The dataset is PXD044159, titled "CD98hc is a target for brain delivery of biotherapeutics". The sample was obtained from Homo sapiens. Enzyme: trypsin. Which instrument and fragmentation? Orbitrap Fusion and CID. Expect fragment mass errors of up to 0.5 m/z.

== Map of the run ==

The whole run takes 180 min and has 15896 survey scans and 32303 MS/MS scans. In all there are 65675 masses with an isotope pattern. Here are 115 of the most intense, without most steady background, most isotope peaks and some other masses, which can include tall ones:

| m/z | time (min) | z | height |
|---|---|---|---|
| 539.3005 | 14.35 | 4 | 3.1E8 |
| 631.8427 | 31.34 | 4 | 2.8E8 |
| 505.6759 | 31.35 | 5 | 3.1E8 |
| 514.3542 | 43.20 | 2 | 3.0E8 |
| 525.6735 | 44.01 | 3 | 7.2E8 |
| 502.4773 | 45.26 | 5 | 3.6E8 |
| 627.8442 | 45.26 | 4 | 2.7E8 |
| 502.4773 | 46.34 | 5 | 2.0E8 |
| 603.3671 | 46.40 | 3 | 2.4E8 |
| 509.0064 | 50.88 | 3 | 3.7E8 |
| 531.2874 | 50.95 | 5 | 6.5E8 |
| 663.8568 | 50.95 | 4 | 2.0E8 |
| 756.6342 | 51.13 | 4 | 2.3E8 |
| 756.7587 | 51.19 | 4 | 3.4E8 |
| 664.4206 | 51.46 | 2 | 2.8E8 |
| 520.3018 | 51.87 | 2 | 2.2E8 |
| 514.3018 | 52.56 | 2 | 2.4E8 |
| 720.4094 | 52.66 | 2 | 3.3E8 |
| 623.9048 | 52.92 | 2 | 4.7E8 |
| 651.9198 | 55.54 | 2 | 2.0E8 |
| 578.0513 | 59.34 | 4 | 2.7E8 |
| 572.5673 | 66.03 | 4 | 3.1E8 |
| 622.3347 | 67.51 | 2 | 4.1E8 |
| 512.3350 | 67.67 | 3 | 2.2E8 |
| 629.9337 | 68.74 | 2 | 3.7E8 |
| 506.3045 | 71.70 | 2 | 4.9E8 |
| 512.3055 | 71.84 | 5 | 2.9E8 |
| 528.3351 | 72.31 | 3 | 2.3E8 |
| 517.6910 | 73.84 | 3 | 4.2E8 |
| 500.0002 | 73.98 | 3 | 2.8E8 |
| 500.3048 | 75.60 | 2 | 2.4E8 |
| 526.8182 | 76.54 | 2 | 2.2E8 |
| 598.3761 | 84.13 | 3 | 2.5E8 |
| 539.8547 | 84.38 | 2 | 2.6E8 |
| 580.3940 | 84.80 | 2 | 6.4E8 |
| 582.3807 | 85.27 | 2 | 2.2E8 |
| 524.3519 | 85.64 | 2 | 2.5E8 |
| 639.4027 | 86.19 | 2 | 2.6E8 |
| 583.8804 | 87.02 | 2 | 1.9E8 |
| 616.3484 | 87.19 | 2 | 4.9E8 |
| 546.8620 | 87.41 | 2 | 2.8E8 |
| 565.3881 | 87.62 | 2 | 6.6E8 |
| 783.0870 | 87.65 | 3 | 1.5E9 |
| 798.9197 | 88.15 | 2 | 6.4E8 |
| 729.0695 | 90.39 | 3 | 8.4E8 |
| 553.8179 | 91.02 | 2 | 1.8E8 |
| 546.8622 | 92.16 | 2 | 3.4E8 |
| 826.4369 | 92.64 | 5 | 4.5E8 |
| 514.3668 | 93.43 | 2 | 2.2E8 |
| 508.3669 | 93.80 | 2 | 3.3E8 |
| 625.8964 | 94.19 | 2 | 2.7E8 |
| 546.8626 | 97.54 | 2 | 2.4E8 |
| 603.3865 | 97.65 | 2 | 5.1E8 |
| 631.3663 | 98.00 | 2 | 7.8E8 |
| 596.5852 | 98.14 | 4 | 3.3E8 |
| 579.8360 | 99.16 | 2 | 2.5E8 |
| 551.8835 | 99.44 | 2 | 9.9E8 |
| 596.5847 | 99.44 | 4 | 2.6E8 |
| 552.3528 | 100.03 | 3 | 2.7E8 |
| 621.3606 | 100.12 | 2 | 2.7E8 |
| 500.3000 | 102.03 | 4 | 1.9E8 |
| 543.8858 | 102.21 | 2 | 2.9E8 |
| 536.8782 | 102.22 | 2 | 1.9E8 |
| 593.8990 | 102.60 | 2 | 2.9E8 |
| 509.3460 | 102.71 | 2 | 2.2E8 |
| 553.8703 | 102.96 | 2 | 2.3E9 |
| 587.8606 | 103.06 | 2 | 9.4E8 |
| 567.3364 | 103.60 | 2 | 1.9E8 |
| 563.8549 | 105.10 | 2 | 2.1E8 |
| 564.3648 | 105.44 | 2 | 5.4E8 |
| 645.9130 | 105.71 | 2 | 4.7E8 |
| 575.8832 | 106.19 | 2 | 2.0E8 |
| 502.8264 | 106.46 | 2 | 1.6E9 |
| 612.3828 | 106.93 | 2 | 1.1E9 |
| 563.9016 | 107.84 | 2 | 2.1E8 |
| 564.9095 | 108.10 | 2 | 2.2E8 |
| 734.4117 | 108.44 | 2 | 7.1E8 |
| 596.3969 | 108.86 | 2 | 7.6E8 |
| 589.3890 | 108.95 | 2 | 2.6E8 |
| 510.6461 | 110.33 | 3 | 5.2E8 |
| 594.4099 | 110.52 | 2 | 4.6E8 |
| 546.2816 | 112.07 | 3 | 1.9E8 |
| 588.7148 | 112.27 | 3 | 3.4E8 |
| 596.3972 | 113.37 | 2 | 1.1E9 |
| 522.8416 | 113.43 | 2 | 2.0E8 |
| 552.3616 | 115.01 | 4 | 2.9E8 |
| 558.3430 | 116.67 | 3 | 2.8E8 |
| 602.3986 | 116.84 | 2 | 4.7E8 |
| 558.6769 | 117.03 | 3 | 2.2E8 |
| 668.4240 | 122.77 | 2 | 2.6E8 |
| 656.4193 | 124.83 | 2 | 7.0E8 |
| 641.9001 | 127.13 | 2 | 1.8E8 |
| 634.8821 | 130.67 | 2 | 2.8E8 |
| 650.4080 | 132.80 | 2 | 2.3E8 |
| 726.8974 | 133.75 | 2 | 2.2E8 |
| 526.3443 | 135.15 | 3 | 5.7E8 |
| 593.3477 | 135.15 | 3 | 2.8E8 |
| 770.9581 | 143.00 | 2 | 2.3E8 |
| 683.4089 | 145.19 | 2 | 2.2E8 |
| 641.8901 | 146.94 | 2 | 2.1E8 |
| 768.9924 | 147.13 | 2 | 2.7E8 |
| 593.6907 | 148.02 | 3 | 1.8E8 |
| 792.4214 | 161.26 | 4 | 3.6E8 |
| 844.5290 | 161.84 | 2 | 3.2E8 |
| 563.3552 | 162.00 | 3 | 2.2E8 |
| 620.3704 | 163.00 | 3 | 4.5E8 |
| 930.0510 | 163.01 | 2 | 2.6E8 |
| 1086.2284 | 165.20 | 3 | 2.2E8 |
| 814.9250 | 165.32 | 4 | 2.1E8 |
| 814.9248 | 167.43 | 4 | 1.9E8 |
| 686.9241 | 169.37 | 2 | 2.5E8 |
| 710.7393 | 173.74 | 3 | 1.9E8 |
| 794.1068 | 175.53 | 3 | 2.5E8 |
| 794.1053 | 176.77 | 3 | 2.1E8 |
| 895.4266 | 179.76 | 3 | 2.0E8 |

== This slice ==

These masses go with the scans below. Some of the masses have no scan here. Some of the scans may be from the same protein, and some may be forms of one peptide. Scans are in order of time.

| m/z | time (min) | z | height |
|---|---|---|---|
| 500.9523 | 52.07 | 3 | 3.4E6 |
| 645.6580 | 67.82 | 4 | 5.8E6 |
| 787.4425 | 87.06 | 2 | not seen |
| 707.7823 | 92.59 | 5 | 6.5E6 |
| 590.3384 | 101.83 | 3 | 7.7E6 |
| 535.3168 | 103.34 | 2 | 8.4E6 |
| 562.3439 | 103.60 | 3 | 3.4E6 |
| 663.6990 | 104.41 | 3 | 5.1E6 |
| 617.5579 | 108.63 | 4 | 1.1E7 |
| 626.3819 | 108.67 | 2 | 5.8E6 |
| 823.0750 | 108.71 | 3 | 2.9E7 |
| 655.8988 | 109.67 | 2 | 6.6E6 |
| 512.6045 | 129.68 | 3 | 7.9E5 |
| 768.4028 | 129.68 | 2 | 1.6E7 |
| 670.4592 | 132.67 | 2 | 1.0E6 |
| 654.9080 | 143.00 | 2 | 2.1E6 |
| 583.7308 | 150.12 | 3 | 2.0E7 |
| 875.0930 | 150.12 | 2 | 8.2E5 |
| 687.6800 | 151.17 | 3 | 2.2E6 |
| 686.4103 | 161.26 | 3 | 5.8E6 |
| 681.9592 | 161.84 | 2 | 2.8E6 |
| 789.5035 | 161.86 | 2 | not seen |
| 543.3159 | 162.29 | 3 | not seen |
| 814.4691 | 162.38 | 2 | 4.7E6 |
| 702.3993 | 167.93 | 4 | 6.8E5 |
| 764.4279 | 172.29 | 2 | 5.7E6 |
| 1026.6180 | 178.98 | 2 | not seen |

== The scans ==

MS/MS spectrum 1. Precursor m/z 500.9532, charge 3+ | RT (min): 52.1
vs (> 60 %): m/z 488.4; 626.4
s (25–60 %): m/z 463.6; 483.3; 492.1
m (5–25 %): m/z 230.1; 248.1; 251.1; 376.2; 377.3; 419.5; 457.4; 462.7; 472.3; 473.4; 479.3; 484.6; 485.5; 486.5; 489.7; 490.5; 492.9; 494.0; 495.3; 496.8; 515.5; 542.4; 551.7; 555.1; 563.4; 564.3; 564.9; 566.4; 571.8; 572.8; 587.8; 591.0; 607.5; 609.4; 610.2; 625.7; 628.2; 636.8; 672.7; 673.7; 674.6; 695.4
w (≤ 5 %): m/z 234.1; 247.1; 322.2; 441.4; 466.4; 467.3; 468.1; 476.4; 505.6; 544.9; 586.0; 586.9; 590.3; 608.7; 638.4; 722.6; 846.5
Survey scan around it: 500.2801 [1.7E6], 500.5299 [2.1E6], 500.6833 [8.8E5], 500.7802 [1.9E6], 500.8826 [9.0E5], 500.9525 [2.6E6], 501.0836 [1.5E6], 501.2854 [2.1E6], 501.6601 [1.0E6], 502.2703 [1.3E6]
Top hit: IHAAVTWIHPVTR
Assignment confidence: 0.99
Not ruled out: none
From: Mitogen-activated protein kinase kinase kinase kinase 2 (MAP4K2, Q12851)
Annotation: y4+ (472.3), y5+ (609.4), y10++ (590.3), y12+++ (463.6), b2+ (251.1), b3+ (322.2), b9++ (515.5)

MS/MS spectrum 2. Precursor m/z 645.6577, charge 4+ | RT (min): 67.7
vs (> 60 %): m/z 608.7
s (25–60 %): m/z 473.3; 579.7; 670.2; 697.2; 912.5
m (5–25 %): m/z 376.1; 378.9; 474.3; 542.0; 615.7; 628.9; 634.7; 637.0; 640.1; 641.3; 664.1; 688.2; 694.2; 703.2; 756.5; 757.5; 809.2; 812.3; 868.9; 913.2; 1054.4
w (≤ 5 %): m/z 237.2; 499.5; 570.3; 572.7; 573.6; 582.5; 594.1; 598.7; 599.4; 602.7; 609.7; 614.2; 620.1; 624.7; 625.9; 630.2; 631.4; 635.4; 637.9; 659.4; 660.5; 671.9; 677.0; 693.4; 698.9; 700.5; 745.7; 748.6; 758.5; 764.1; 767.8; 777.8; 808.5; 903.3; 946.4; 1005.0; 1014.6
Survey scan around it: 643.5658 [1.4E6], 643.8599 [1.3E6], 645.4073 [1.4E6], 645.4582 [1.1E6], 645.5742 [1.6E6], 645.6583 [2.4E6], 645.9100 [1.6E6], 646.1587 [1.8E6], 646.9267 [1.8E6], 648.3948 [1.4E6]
Top hit: [TMT6plex]-K[TMT6plex]TPSK[TMT6plex]PPAQLSPSVPK[TMT6plex] selected as M+1
Assignment confidence: 0.75
Not ruled out: [TMT6plex]-K[TMT6plex]TPSK[TMT6plex]PPAQ[Deamidated]LSPSVPK[TMT6plex] (0.10); something else (0.15)
A deamidated peptide is hard to tell from a heavier isotope of the unmodified one.
From: DNA repair protein XRCC1 (XRCC1, P18887)
Annotation (first sequence): y1+ (376.1), y2+ (473.3), y4+ (659.4), y5+ (756.5), y5++ (378.9), b6++ (664.1), b9+++ (542.0), b10+++ (579.7), b11++ (912.5), b11+++ (608.7), y2+ isotope (474.3)

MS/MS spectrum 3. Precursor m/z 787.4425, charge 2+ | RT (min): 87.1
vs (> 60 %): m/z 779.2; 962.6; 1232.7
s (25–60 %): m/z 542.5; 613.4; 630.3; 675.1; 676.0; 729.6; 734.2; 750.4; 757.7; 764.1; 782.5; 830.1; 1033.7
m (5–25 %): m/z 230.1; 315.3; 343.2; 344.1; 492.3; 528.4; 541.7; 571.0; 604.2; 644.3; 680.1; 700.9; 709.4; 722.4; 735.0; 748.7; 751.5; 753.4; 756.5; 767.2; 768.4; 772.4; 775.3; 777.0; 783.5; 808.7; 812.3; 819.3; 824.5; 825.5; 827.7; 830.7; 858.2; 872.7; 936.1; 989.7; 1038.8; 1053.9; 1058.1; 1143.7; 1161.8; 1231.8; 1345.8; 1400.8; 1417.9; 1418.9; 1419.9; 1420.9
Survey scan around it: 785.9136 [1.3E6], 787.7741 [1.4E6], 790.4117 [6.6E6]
Top hit: [TMT6plex]-LAQAHGFQGFLR
Assignment confidence: 0.98
Not ruled out: none
From: Spectrin beta chain, non-erythrocytic 2 (SPTBN2, O15020)
Annotation: y4+ (492.3), y7+ (824.5), y11+ (1231.8), b1+ (343.2), b3+ (542.5), b4+ (613.4), b5+ (750.4), y10-NH3+ (1143.7), a1+ (315.3), a5+ (722.4), y7+ isotope (825.5)

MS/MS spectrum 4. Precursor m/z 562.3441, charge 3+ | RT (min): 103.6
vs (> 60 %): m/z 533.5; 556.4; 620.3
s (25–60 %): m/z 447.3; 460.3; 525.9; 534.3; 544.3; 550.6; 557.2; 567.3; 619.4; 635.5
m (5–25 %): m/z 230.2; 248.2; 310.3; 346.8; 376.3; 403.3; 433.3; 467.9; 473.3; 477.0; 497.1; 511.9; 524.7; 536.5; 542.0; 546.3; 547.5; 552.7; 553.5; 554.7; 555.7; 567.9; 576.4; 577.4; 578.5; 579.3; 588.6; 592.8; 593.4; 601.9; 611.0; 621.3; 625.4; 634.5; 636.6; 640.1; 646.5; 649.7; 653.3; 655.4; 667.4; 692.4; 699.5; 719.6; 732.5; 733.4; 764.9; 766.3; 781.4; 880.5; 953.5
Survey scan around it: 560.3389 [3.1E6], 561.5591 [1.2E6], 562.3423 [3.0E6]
Top hit: [TMT6plex]-IVHILNMTSAK[TMT6plex]
Assignment confidence: 0.99
Not ruled out: none
From: Inhibitor of nuclear factor kappa-B kinase subunit alpha (CHUK, O15111)
Annotation: y1+ (376.3), y2+ (447.3), y3+ (534.3), y4+ (635.5), y5+ (766.3), y6+ (880.5), y7++ (497.1), b3+ (579.3), b4+ (692.4), b4++ (346.8), b5++ (403.3), b6++ (460.3), b7++ (525.9), b8++ (576.4), b9++ (620.3), b10++ (655.4), b8-H2O++ (567.3), b9-H2O++ (611.0), b10-H2O++ (646.5), parent-H2O+++ (556.4), y4+ isotope (636.6)

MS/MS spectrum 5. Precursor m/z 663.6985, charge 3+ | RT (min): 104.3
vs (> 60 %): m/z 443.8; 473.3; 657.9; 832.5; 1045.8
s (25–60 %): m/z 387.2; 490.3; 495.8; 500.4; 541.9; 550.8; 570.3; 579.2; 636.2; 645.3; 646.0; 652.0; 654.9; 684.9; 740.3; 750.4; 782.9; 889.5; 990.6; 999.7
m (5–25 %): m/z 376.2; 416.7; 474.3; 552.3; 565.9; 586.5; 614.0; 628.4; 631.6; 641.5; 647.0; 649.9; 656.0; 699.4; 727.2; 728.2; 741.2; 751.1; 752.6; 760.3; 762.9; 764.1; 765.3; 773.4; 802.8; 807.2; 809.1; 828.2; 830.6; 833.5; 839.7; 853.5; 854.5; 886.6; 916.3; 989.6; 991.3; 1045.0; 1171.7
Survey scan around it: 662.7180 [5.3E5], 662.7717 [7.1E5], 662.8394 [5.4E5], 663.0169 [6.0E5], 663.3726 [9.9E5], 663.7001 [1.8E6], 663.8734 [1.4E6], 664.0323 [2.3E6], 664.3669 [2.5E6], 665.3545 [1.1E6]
Top hit: [TMT6plex]-QMFHIITGPNMGGK[TMT6plex]
Assignment confidence: 0.98
Not ruled out: none
From: DNA mismatch repair protein Msh2 (MSH2, P43246)
Annotation: y1+ (376.2), y3+ (490.3), y6+ (832.5), y6++ (416.7), y7+ (889.5), y8+ (990.6), y8++ (495.8), y9++ (552.3), y12++ (751.1), b4+ (773.4), b4++ (387.2), b5+ (886.6), b5++ (443.8), b6+ (999.7), b6++ (500.4), b7++ (550.8), b8++ (579.2), b10++ (684.9), b11++ (750.4), b7-H2O++ (541.9), b8-H2O++ (570.3), parent-H2O+++ (657.9), y6+ isotope (833.5)

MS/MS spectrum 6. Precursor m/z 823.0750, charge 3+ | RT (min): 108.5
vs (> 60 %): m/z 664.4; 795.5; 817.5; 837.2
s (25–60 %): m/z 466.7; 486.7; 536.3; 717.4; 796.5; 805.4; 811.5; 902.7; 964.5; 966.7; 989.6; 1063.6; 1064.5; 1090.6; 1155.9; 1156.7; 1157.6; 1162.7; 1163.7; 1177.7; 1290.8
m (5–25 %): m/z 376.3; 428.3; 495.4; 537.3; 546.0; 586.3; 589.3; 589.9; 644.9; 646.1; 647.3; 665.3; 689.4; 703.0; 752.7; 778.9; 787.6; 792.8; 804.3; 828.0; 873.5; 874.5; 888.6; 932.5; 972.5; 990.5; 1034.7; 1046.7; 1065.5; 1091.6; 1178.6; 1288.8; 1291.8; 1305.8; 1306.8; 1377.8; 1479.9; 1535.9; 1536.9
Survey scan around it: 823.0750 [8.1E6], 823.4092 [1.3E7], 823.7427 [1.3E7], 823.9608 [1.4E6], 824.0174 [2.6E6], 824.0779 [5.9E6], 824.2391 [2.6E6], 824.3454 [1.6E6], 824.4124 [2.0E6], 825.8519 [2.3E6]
Top hit: [TMT6plex]-GLWMSC[Carbamidomethyl]VVQSTGHMQC[Carbamidomethyl]K[TMT6plex]
Assignment confidence: 0.99
Not ruled out: none
From: Claudin-5 (CLDN5, O00501)
Annotation: y1+ (376.3), y2+ (536.3), y3+ (664.4), y4+ (795.5), y5+ (932.5), y6+ (989.6), y6++ (495.4), y7+ (1090.6), y7++ (546.0), y8+ (1177.7), y8++ (589.3), y9+ (1305.8), y10++ (703.0), y11++ (752.7), y15++ (1034.7), b3+ (586.3), b4+ (717.4), b6+ (964.5), b7+ (1063.6), b8+ (1162.7), b9+ (1290.8), b10+ (1377.8), b12+ (1535.9), b13++ (837.2), b14++ (902.7), b15++ (966.7), b16++ (1046.7), y6-NH3+ (972.5), b13-H2O++ (828.0), parent-H2O+++ (817.5), y2+ isotope (537.3), y3+ isotope (665.3), y4+ isotope (796.5), y6+ isotope (990.5), b7+ isotope (1064.5), y7+ isotope (1091.6), b8+ isotope (1163.7), y8+ isotope (1178.6), b9+ isotope (1291.8)

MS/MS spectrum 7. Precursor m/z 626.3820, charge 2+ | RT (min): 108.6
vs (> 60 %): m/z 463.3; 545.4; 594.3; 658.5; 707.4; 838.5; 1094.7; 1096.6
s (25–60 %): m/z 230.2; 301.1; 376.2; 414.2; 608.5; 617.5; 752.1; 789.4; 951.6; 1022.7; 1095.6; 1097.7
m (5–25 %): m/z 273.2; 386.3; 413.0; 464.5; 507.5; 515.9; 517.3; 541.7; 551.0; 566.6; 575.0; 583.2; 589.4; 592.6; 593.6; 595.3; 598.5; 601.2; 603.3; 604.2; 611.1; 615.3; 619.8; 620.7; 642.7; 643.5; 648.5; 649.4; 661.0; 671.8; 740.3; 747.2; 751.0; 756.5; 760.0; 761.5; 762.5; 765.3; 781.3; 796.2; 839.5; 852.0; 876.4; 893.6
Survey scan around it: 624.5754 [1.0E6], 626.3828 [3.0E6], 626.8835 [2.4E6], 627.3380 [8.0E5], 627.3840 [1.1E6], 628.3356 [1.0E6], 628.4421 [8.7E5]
Top hit: [TMT6plex]-ALMLMSK[TMT6plex]
Assignment confidence: 0.99
Not ruled out: none
From: Mitogen-activated protein kinase kinase kinase kinase 2 (MAP4K2, Q12851)
Annotation: y1+ (376.2), y2+ (463.3), y3+ (594.3), y4+ (707.4), y5+ (838.5), y6+ (951.6), b1+ (301.1), b2+ (414.2), b3+ (545.4), b4+ (658.5), b5+ (789.4), b6+ (876.4), a1+ (273.2), a2+ (386.3), a3+ (517.3), parent-H2O++ (617.5), y2+ isotope (464.5), y3+ isotope (595.3), y5+ isotope (839.5)

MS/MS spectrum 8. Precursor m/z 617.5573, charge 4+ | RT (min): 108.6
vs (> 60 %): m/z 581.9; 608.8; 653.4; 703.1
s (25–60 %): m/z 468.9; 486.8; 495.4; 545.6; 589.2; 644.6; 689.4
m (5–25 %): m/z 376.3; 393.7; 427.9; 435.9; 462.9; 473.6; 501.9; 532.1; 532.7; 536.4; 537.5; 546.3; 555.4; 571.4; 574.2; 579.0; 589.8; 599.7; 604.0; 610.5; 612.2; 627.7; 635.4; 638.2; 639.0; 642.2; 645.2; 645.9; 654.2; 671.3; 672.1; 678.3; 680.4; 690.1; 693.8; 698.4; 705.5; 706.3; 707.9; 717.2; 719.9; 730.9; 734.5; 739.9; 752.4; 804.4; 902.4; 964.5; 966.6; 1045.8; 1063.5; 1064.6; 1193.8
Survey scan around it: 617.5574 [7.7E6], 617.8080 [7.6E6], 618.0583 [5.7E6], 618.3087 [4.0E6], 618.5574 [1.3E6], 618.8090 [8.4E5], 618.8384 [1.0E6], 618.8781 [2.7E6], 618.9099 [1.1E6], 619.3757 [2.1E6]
Same neutral mass as scan 6, in a different charge state and at about the same time. Recurring here: scan 6's b14++, b15++, y1+, y2+, y6++, y8++, y10++ and y11++.
Top hit: [TMT6plex]-GLWMSC[Carbamidomethyl]VVQSTGHMQC[Carbamidomethyl]K[TMT6plex]
Assignment confidence: 0.99
Not ruled out: none
From: Claudin-5 (CLDN5, O00501)
Annotation: y1+ (376.3), y2+ (536.4), y6++ (495.4), y8++ (589.2), y9++ (653.4), y10++ (703.1), y10+++ (468.9), y11++ (752.4), y11+++ (501.9), b5+ (804.4), b6+ (964.5), b7+ (1063.5), b8++ (581.9), b10++ (689.4), b11++ (739.9), b14++ (902.4), b15++ (966.6), y10-H2O++ (693.8), b10-H2O++ (680.4), b11-H2O++ (730.9), b7+ isotope (1064.6)

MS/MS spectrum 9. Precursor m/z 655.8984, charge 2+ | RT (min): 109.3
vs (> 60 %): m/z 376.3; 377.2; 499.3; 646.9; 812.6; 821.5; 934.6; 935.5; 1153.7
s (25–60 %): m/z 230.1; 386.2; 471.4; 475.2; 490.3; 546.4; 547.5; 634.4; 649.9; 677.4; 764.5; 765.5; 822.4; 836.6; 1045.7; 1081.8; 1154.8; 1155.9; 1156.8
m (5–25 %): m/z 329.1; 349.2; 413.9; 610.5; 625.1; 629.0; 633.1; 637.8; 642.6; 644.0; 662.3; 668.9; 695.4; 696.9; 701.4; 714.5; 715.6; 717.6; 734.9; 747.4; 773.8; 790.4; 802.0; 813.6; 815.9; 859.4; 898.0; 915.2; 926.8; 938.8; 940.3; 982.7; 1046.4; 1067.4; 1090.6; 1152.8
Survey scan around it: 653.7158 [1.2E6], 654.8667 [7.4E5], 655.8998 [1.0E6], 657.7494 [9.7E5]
Top hit: [TMT6plex]-FLGSMAVK[TMT6plex]
Assignment confidence: 0.99
Not ruled out: none
From: DCC-interacting protein 13-beta (APPL2, Q8NEU8)
Annotation: y1+ (376.3), y2+ (475.2), y3+ (546.4), y4+ (677.4), y5+ (764.5), y6+ (821.5), y7+ (934.6), b2+ (490.3), b4+ (634.4), b6+ (836.6), b5-H2O+ (747.4), a1+ (349.2), parent-H2O++ (646.9), y6+ isotope (822.4)

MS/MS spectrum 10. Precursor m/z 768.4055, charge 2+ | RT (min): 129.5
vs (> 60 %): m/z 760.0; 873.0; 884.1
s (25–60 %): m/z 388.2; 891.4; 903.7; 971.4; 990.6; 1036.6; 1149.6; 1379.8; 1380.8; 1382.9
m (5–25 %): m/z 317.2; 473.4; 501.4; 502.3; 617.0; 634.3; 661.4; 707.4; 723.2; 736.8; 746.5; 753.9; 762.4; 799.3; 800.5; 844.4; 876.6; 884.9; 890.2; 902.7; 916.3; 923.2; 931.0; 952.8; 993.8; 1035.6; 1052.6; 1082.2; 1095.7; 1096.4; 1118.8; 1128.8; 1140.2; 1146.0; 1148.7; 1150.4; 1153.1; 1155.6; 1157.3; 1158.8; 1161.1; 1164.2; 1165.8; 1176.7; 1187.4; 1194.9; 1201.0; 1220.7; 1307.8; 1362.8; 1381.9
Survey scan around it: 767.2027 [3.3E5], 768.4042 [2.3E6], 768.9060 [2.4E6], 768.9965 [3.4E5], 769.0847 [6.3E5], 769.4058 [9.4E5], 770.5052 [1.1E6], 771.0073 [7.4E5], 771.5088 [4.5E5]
Top hit: [TMT6plex]-SAIC[Carbamidomethyl]IQSWWR
Assignment confidence: 0.99
Not ruled out: none
From: Unconventional myosin-Ic (MYO1C, O00159)
Annotation: y4+ (634.3), y5+ (762.4), y7+ (1035.6), y8+ (1148.7), b1+ (317.2), b2+ (388.2), b3+ (501.4), b4+ (661.4), b6+ (902.7), b7-H2O+ (971.4), a3+ (473.4)

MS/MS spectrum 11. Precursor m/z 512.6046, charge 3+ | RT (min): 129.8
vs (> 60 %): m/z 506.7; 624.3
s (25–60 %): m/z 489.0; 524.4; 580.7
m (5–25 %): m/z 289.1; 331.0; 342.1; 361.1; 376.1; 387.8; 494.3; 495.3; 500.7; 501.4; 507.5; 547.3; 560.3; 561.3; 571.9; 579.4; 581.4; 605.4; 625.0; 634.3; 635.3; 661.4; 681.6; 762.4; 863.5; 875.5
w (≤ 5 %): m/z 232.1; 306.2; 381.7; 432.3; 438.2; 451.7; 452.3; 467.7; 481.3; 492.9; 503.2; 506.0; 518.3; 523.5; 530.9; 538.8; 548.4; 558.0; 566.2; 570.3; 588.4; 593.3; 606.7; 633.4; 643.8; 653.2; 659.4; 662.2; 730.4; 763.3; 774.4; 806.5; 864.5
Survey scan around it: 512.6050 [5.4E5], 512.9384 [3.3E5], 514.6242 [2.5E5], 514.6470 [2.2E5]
The same neutral mass as scan 10, at another charge and at about the same time. Shared peaks include scan 10's b3+, b4+, y4+ and y5+.
Top hit: [TMT6plex]-SAIC[Carbamidomethyl]IQSWWR
Assignment confidence: 0.99
Not ruled out: none
From: Unconventional myosin-Ic (MYO1C, O00159)
Annotation: y3+ (547.3), y4+ (634.3), y5+ (762.4), y5++ (381.7), y6+ (875.5), y6++ (438.2), y7++ (518.3), b3+ (501.4), b4+ (661.4), b5+ (774.4), b5++ (387.8), b7++ (495.3), b9++ (681.6), b8-H2O++ (579.4), a1+ (289.1), parent-H2O+++ (506.7), y3+ isotope (548.4), y4+ isotope (635.3), y5+ isotope (763.3)

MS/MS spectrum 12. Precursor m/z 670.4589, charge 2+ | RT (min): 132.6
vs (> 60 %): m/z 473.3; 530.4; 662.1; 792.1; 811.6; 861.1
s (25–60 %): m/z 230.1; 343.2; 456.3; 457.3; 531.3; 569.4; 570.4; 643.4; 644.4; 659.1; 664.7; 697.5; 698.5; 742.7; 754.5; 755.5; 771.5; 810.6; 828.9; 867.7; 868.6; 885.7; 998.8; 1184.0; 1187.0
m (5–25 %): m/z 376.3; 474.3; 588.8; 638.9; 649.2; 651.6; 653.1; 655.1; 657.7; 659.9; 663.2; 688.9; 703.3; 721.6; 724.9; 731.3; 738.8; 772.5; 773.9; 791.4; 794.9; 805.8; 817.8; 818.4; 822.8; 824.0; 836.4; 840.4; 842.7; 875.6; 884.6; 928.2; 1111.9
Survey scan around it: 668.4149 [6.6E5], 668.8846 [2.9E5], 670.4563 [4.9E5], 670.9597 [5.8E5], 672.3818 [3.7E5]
Top hit: [TMT6plex]-LLIQIGPK[TMT6plex]
Assignment confidence: 0.99
Not ruled out: none
From: DNA mismatch repair protein Msh2 (MSH2, P43246)
Annotation: y1+ (376.3), y2+ (473.3), y3+ (530.4), y4+ (643.4), y5+ (771.5), y6+ (884.6), b1+ (343.2), b2+ (456.3), b3+ (569.4), b4+ (697.5), b5+ (810.6), b6+ (867.7), y2+ isotope (474.3), y3+ isotope (531.3), y5+ isotope (772.5)

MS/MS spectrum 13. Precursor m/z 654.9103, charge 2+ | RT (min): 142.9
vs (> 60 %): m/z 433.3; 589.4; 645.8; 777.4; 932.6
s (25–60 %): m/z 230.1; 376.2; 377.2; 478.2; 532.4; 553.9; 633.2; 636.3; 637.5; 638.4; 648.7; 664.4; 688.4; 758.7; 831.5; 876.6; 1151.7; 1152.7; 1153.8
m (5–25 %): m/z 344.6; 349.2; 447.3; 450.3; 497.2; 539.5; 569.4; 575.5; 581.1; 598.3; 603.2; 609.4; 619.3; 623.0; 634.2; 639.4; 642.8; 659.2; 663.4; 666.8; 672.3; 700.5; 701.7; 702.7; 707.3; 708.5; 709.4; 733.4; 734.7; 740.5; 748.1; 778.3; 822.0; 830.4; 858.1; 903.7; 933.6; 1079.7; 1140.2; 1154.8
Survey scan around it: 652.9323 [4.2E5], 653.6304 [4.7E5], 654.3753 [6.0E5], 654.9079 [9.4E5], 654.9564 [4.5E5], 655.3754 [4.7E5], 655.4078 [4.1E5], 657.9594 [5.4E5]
Top hit: [TMT6plex]-FTWLVGK[TMT6plex]
Assignment confidence: 0.99
Not ruled out: none
From: Unconventional myosin-Ic (MYO1C, O00159)
Annotation: y1+ (376.2), y2+ (433.3), y3+ (532.4), y5+ (831.5), y6+ (932.6), b1+ (377.2), b2+ (478.2), b3+ (664.4), b4+ (777.4), b5+ (876.6), a1+ (349.2), a2+ (450.3), a3+ (636.3), parent-H2O++ (645.8), b4+ isotope (778.3)

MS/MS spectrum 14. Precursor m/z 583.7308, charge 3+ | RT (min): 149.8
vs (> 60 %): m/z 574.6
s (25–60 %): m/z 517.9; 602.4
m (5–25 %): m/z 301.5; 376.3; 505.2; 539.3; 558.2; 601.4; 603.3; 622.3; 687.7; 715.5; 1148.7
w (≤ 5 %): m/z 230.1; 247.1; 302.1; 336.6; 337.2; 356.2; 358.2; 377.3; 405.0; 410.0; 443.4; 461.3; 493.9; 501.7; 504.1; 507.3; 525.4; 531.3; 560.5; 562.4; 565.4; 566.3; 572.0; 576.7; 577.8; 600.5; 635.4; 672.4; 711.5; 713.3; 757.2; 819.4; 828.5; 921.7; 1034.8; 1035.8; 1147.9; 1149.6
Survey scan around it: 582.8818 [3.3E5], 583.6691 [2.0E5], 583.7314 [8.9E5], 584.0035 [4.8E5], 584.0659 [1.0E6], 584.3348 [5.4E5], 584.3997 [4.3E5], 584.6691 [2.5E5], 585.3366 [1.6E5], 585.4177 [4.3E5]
Top hit: [TMT6plex]-RLLVPILLPEK[TMT6plex]
Assignment confidence: 0.99
Not ruled out: none
From: Mannose-P-dolichol utilization defect 1 protein (MPDU1, O75352)
Annotation: y1+ (376.3), y2+ (505.2), y3+ (602.4), y3++ (301.5), y4+ (715.5), y5+ (828.5), b4+ (711.5), b6+ (921.7), b6++ (461.3), b7+ (1034.8), b7++ (517.9), b8+ (1147.9), b8++ (574.6), b10++ (687.7), y8-H2O++ (560.5), parent-H2O+++ (577.8), y1+ isotope (377.3), y3+ isotope (603.3), b7+ isotope (1035.8)

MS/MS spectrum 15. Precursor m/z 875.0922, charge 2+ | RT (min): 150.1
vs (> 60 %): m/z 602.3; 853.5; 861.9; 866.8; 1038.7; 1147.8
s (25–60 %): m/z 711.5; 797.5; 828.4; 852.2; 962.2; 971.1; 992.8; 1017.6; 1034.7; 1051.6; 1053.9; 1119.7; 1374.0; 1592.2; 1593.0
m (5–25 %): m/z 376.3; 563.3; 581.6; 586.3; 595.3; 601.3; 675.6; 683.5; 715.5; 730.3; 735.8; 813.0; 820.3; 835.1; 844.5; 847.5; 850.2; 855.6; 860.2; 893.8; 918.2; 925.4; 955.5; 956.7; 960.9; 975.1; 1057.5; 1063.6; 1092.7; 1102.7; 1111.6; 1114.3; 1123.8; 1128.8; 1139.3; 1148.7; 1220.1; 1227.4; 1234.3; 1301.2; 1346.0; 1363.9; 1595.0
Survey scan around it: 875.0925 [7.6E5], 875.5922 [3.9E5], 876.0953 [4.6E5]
Same neutral mass as scan 14, at another charge and at about the same time. Recurring here: scan 14's b4+, b7+, b8+, y1+, y3+, y4+ and y5+.
Top hit: [TMT6plex]-RLLVPILLPEK[TMT6plex]
Assignment confidence: 0.99
Not ruled out: none
From: Mannose-P-dolichol utilization defect 1 protein (MPDU1, O75352)
Annotation: y1+ (376.3), y3+ (602.3), y4+ (715.5), y5+ (828.4), y7+ (1038.7), y10+ (1363.9), b4+ (711.5), b7+ (1034.7), b8+ (1147.8), b10+ (1374.0), y8-H2O+ (1119.7), b3-NH3+ (595.3), b7-NH3+ (1017.6), a4+ (683.5), b8+ isotope (1148.7)

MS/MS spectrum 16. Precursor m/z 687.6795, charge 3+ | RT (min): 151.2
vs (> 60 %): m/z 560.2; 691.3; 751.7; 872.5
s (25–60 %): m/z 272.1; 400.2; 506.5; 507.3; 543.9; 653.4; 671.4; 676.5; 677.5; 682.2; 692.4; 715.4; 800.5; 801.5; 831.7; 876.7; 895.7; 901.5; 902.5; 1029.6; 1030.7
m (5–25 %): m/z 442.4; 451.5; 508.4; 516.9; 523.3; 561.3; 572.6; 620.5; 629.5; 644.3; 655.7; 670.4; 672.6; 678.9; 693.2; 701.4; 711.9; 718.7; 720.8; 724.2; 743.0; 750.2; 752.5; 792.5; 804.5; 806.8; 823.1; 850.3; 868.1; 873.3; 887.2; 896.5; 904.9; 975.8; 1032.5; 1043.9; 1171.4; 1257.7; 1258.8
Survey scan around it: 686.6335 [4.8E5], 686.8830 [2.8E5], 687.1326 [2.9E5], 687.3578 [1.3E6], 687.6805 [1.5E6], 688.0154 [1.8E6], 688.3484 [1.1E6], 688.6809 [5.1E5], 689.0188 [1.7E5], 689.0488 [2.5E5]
Top hit: [TMT6plex]-LYFFTQGGNLMC[Carbamidomethyl]QPR
Assignment confidence: 0.99
Not ruled out: none
From: DCC-interacting protein 13-beta (APPL2, Q8NEU8)
Annotation: y2+ (272.1), y3+ (400.2), y4+ (560.2), y5+ (691.3), y6+ (804.5), y9+ (1032.5), y9++ (516.9), b3+ (653.4), b4+ (800.5), b5+ (901.5), b6+ (1029.6), b7++ (543.9), b8++ (572.6), b9+ (1257.7), b9++ (629.5), b11++ (751.7), b12++ (831.7), b13++ (895.7), b9-H2O++ (620.5), y4+ isotope (561.3), y5+ isotope (692.4), b4+ isotope (801.5), b9+ isotope (1258.8)

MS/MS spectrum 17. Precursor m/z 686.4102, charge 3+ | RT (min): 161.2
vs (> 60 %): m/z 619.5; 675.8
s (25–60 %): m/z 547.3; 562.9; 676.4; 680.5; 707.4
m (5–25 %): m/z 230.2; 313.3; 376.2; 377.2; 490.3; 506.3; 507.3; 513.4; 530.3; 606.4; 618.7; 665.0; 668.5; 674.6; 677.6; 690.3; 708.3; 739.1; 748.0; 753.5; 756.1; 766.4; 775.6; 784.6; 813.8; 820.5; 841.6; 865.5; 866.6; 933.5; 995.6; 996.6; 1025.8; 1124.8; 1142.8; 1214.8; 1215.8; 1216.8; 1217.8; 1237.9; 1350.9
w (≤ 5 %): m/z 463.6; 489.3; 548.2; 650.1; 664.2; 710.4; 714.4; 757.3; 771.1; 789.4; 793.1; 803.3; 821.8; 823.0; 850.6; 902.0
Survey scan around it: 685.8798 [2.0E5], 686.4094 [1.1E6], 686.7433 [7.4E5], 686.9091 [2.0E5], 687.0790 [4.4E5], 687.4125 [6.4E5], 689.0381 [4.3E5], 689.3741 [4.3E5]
Top hit: [TMT6plex]-TLASPNIVVILC[Carbamidomethyl]GNK[TMT6plex]
Assignment confidence: 0.99
Not ruled out: none
From: Ras-related protein Rab-4B (RAB4B, P61018)
Annotation: y1+ (376.2), y2+ (490.3), y3+ (547.3), y4+ (707.4), y5+ (820.5), y6+ (933.5), b8++ (513.4), b9+ (1124.8), b9++ (562.9), b10+ (1237.9), b10++ (619.5), b11+ (1350.9), b11++ (675.8), b12++ (756.1), b13++ (784.6), b14++ (841.6), y3-NH3+ (530.3), y4-NH3+ (690.3), b13-H2O++ (775.6), y1+ isotope (377.2), y3+ isotope (548.2), y4+ isotope (708.3)

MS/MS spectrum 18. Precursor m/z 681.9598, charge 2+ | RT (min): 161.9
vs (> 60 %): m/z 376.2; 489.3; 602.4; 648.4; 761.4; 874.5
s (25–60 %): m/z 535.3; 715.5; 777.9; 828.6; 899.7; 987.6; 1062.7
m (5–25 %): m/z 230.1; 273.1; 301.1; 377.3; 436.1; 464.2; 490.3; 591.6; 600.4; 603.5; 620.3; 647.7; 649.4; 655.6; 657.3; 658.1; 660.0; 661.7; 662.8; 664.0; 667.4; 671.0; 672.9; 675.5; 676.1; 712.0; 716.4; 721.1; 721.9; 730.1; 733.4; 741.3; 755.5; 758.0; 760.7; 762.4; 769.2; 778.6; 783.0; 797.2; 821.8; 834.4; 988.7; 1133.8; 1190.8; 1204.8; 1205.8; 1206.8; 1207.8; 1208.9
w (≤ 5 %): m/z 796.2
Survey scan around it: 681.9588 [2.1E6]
Top hit: [TMT6plex]-YVVGLIIK[TMT6plex]
Assignment confidence: 0.50
Not ruled out: [TMT6plex]-LFASLLIK[TMT6plex] (0.25); something else (0.25)
The evidence is split between these peptides.
From: Exportin-1 (XPO1, O14980), if the peptide is right
Annotation (first sequence): y1+ (376.2), y2+ (489.3), y3+ (602.4), y4+ (715.5), b4+ (648.4), b5+ (761.4), b6+ (874.5), b7+ (987.6), y5-NH3+ (755.5), a2+ (464.2), a4+ (620.3), a5+ (733.4), parent-H2O++ (672.9), y1+ isotope (377.3), y2+ isotope (490.3), y3+ isotope (603.5), b4+ isotope (649.4), y4+ isotope (716.4), b5+ isotope (762.4), b7+ isotope (988.7)

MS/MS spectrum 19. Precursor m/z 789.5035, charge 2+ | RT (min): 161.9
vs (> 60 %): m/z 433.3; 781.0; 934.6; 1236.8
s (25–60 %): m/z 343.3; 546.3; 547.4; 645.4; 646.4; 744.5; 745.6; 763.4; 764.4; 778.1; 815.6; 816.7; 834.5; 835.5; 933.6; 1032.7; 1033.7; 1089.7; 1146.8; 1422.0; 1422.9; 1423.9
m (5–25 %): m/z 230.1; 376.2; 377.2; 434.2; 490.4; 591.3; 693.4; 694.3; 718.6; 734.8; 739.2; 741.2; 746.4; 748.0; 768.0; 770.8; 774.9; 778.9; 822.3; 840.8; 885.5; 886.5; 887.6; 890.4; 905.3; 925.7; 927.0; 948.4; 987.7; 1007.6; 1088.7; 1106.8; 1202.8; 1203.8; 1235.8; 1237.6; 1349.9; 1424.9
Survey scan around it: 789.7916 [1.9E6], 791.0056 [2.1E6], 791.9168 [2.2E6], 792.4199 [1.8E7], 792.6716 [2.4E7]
Top hit: [TMT6plex]-IFTTAAVVLGK[TMT6plex]
Assignment confidence: 0.99
Not ruled out: none
From: Ras-specific guanine nucleotide-releasing factor 2 (RASGRF2, O14827)
Annotation: y1+ (376.2), y2+ (433.3), y3+ (546.3), y4+ (645.4), y5+ (744.5), y6+ (815.6), y7+ (886.5), y8+ (987.7), y9+ (1088.7), y10+ (1235.8), b1+ (343.3), b2+ (490.4), b3+ (591.3), b5+ (763.4), b6+ (834.5), b7+ (933.6), b8+ (1032.7), b10+ (1202.8), parent-H2O++ (781.0), y2+ isotope (434.2), y4+ isotope (646.4), b10+ isotope (1203.8)

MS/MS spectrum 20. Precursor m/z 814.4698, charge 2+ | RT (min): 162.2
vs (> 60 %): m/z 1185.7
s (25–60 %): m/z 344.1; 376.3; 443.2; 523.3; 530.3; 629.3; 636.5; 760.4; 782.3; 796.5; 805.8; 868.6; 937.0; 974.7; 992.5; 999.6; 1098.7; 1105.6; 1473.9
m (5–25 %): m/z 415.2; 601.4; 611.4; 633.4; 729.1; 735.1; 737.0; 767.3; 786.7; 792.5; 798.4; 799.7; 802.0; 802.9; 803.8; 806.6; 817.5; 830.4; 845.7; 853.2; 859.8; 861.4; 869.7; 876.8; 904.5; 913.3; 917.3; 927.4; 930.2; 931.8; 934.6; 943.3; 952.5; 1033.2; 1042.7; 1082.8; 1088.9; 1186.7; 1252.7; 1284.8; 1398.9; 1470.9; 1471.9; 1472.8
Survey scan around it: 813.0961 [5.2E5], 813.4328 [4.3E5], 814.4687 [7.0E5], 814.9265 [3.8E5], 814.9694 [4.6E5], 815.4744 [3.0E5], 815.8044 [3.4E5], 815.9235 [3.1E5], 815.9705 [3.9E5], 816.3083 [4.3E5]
Top hit: [TMT6plex]-NVSVMTMIFK[TMT6plex]
Assignment confidence: 0.99
Not ruled out: none
From: Translation initiation factor eIF2B subunit epsilon (EIF2B5, Q13144)
Annotation: y1+ (376.3), y2+ (523.3), y3+ (636.5), y4+ (767.3), y5+ (868.6), y6+ (999.6), y7+ (1098.7), y8+ (1185.7), y9+ (1284.8), b1+ (344.1), b2+ (443.2), b3+ (530.3), b4+ (629.3), b5+ (760.4), b6+ (861.4), b7+ (992.5), b8+ (1105.6), b9+ (1252.7), b4-H2O+ (611.4), a2+ (415.2), a4+ (601.4), parent-H2O++ (805.8), y5+ isotope (869.7), y8+ isotope (1186.7)

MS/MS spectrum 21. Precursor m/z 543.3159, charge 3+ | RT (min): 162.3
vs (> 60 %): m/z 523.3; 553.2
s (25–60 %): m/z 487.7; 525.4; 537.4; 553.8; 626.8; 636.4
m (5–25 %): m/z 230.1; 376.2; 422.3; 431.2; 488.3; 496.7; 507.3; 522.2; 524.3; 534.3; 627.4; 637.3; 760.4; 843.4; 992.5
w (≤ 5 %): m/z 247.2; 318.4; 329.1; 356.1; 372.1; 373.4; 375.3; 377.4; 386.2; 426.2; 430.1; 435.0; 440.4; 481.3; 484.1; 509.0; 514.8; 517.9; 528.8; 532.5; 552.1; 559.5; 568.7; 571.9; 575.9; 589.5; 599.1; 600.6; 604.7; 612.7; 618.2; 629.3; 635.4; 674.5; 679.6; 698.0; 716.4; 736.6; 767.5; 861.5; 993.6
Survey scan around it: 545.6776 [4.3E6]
The same neutral mass as scan 20, at another charge and at about the same time. The peaks in common include scan 20's b4+, b5+, b6+, b7+, y1+, y2+, y3+ and y4+.
Top hit: [TMT6plex]-NVSVMTMIFK[TMT6plex]
Assignment confidence: 0.99
Not ruled out: none
From: Translation initiation factor eIF2B subunit epsilon (EIF2B5, Q13144)
Annotation: y1+ (376.2), y2+ (523.3), y3+ (636.4), y4+ (767.5), b4+ (629.3), b5+ (760.4), b6+ (861.5), b6++ (431.2), b7+ (992.5), b7++ (496.7), b8++ (553.2), b9++ (626.8), b6-H2O+ (843.4), b6-H2O++ (422.3), b7-H2O++ (487.7), parent-H2O+++ (537.4), y1+ isotope (377.4), y2+ isotope (524.3), y3+ isotope (637.3), b7+ isotope (993.6)

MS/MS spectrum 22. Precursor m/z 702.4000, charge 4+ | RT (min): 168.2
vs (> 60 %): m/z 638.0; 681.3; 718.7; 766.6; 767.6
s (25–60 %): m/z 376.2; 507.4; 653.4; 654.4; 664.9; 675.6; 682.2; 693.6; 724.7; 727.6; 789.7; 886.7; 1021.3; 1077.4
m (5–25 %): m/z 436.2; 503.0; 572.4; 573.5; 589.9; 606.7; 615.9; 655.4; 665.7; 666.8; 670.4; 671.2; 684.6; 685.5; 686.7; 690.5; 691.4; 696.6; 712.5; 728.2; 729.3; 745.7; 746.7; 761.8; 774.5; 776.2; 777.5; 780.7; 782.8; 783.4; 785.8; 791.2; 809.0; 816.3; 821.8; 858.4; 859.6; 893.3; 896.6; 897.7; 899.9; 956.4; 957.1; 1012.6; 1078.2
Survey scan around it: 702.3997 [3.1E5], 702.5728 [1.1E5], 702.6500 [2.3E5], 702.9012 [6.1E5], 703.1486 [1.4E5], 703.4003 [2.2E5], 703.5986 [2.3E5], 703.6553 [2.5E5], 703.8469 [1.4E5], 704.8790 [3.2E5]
Top hit: [TMT6plex]-LYFIPATGHSLRPLDIEFMK[TMT6plex]
Assignment confidence: 0.99
Not ruled out: none
From: Septin-9 (SEPTIN9, Q9UHD8)
Annotation: y1+ (376.2), y2+ (507.4), y3+ (654.4), y4+ (783.4), y5+ (896.6), y11++ (789.7), y13++ (886.7), y16++ (1021.3), y16+++ (681.3), b3+ (653.4), b4+ (766.6), b15+++ (638.0), b16+++ (675.6), b17++ (1077.4), b18+++ (767.6), b17+++ or y17+++ (718.7), y3+ isotope (655.4), y5+ isotope (897.7)

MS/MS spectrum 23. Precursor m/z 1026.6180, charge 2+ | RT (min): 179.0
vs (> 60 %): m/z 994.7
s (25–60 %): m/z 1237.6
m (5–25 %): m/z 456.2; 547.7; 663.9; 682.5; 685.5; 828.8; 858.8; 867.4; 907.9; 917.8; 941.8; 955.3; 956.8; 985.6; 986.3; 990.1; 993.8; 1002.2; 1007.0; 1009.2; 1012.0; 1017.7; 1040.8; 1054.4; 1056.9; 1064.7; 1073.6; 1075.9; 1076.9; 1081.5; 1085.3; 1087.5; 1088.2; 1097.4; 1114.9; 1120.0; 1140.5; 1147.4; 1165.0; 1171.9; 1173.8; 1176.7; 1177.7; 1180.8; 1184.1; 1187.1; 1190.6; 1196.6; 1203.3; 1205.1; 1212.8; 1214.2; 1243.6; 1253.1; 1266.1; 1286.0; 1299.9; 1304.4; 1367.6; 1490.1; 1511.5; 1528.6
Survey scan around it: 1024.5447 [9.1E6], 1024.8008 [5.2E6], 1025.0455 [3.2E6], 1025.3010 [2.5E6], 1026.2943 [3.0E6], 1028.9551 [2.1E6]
Top hit: [TMT6plex]-LIILANGGPQALVQIM[Oxidation]R
Assignment confidence: 0.90
Not ruled out: none
From: Junction plakoglobin (JUP, P14923)
Annotation: b2+ (456.2), b4+ (682.5), b6+ (867.4), b13+ (1490.1), parent-H2O++ (1017.7)

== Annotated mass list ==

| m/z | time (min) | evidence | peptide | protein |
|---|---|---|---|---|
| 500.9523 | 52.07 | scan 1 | IHAAVTWIHPVTR | MAP4K2 |
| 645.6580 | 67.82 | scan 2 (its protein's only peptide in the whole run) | [TMT6plex]-K[TMT6plex]TPSK[TMT6plex]PPAQLSPSVPK[TMT6plex] selected as M+1 (uncertain) | XRCC1 (rests on one peptide) |
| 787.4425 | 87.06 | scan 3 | [TMT6plex]-LAQAHGFQGFLR | SPTBN2 |
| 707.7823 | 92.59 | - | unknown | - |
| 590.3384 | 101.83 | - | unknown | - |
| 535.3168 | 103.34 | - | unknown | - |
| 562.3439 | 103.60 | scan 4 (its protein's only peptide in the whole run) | [TMT6plex]-IVHILNMTSAK[TMT6plex] | CHUK (rests on one peptide) |
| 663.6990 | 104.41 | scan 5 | [TMT6plex]-QMFHIITGPNMGGK[TMT6plex] | MSH2 |
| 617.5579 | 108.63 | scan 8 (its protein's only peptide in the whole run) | [TMT6plex]-GLWMSC[Carbamidomethyl]VVQSTGHMQC[Carbamidomethyl]K[TMT6plex] | CLDN5 (rests on one peptide) |
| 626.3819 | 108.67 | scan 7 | [TMT6plex]-ALMLMSK[TMT6plex] | MAP4K2 |
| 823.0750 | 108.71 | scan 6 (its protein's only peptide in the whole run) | [TMT6plex]-GLWMSC[Carbamidomethyl]VVQSTGHMQC[Carbamidomethyl]K[TMT6plex] | CLDN5 (rests on one peptide) |
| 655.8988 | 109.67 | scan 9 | [TMT6plex]-FLGSMAVK[TMT6plex] | APPL2 |
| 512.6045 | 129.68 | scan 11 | [TMT6plex]-SAIC[Carbamidomethyl]IQSWWR | MYO1C |
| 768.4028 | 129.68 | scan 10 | [TMT6plex]-SAIC[Carbamidomethyl]IQSWWR | MYO1C |
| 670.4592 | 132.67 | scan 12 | [TMT6plex]-LLIQIGPK[TMT6plex] | MSH2 |
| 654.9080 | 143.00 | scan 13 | [TMT6plex]-FTWLVGK[TMT6plex] | MYO1C |
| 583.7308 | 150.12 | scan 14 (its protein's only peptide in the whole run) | [TMT6plex]-RLLVPILLPEK[TMT6plex] | MPDU1 (rests on one peptide) |
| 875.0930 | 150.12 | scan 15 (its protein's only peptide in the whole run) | [TMT6plex]-RLLVPILLPEK[TMT6plex] | MPDU1 (rests on one peptide) |
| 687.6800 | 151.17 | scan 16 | [TMT6plex]-LYFFTQGGNLMC[Carbamidomethyl]QPR | APPL2 |
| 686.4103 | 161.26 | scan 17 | [TMT6plex]-TLASPNIVVILC[Carbamidomethyl]GNK[TMT6plex] | RAB4B |
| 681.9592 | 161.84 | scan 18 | [TMT6plex]-YVVGLIIK[TMT6plex] (only a guess) | XPO1, if the peptide is right |
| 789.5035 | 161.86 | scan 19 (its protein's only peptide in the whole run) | [TMT6plex]-IFTTAAVVLGK[TMT6plex] | RASGRF2 (rests on one peptide) |
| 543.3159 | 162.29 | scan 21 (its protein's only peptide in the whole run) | [TMT6plex]-NVSVMTMIFK[TMT6plex] | EIF2B5 (rests on one peptide) |
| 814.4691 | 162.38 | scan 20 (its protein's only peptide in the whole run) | [TMT6plex]-NVSVMTMIFK[TMT6plex] | EIF2B5 (rests on one peptide) |
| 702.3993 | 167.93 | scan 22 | [TMT6plex]-LYFIPATGHSLRPLDIEFMK[TMT6plex] | SEPTIN9 |
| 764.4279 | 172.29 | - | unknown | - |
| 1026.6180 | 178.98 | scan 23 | [TMT6plex]-LIILANGGPQALVQIM[Oxidation]R | JUP |

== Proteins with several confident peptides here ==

- Scans 1 and 7: 2 peptides of Mitogen-activated protein kinase kinase kinase kinase 2 (MAP4K2, Q12851). These scans cover residues 222-228 and 485-497 of its 820 residues.
- Scans 5 and 12: 2 peptides of DNA mismatch repair protein Msh2 (MSH2, P43246). These scans cover residues 190-197 and 662-675 of its 934 residues.
- Scans 9 and 16: 2 peptides of DCC-interacting protein 13-beta (APPL2, Q8NEU8). These scans cover residues 300-314 and 498-505 of its 664 residues.
- Scans 10, 11 and 13: 2 peptides of Unconventional myosin-Ic (MYO1C, O00159). These scans cover residues 390-396 and 760-769 of its 1063 residues.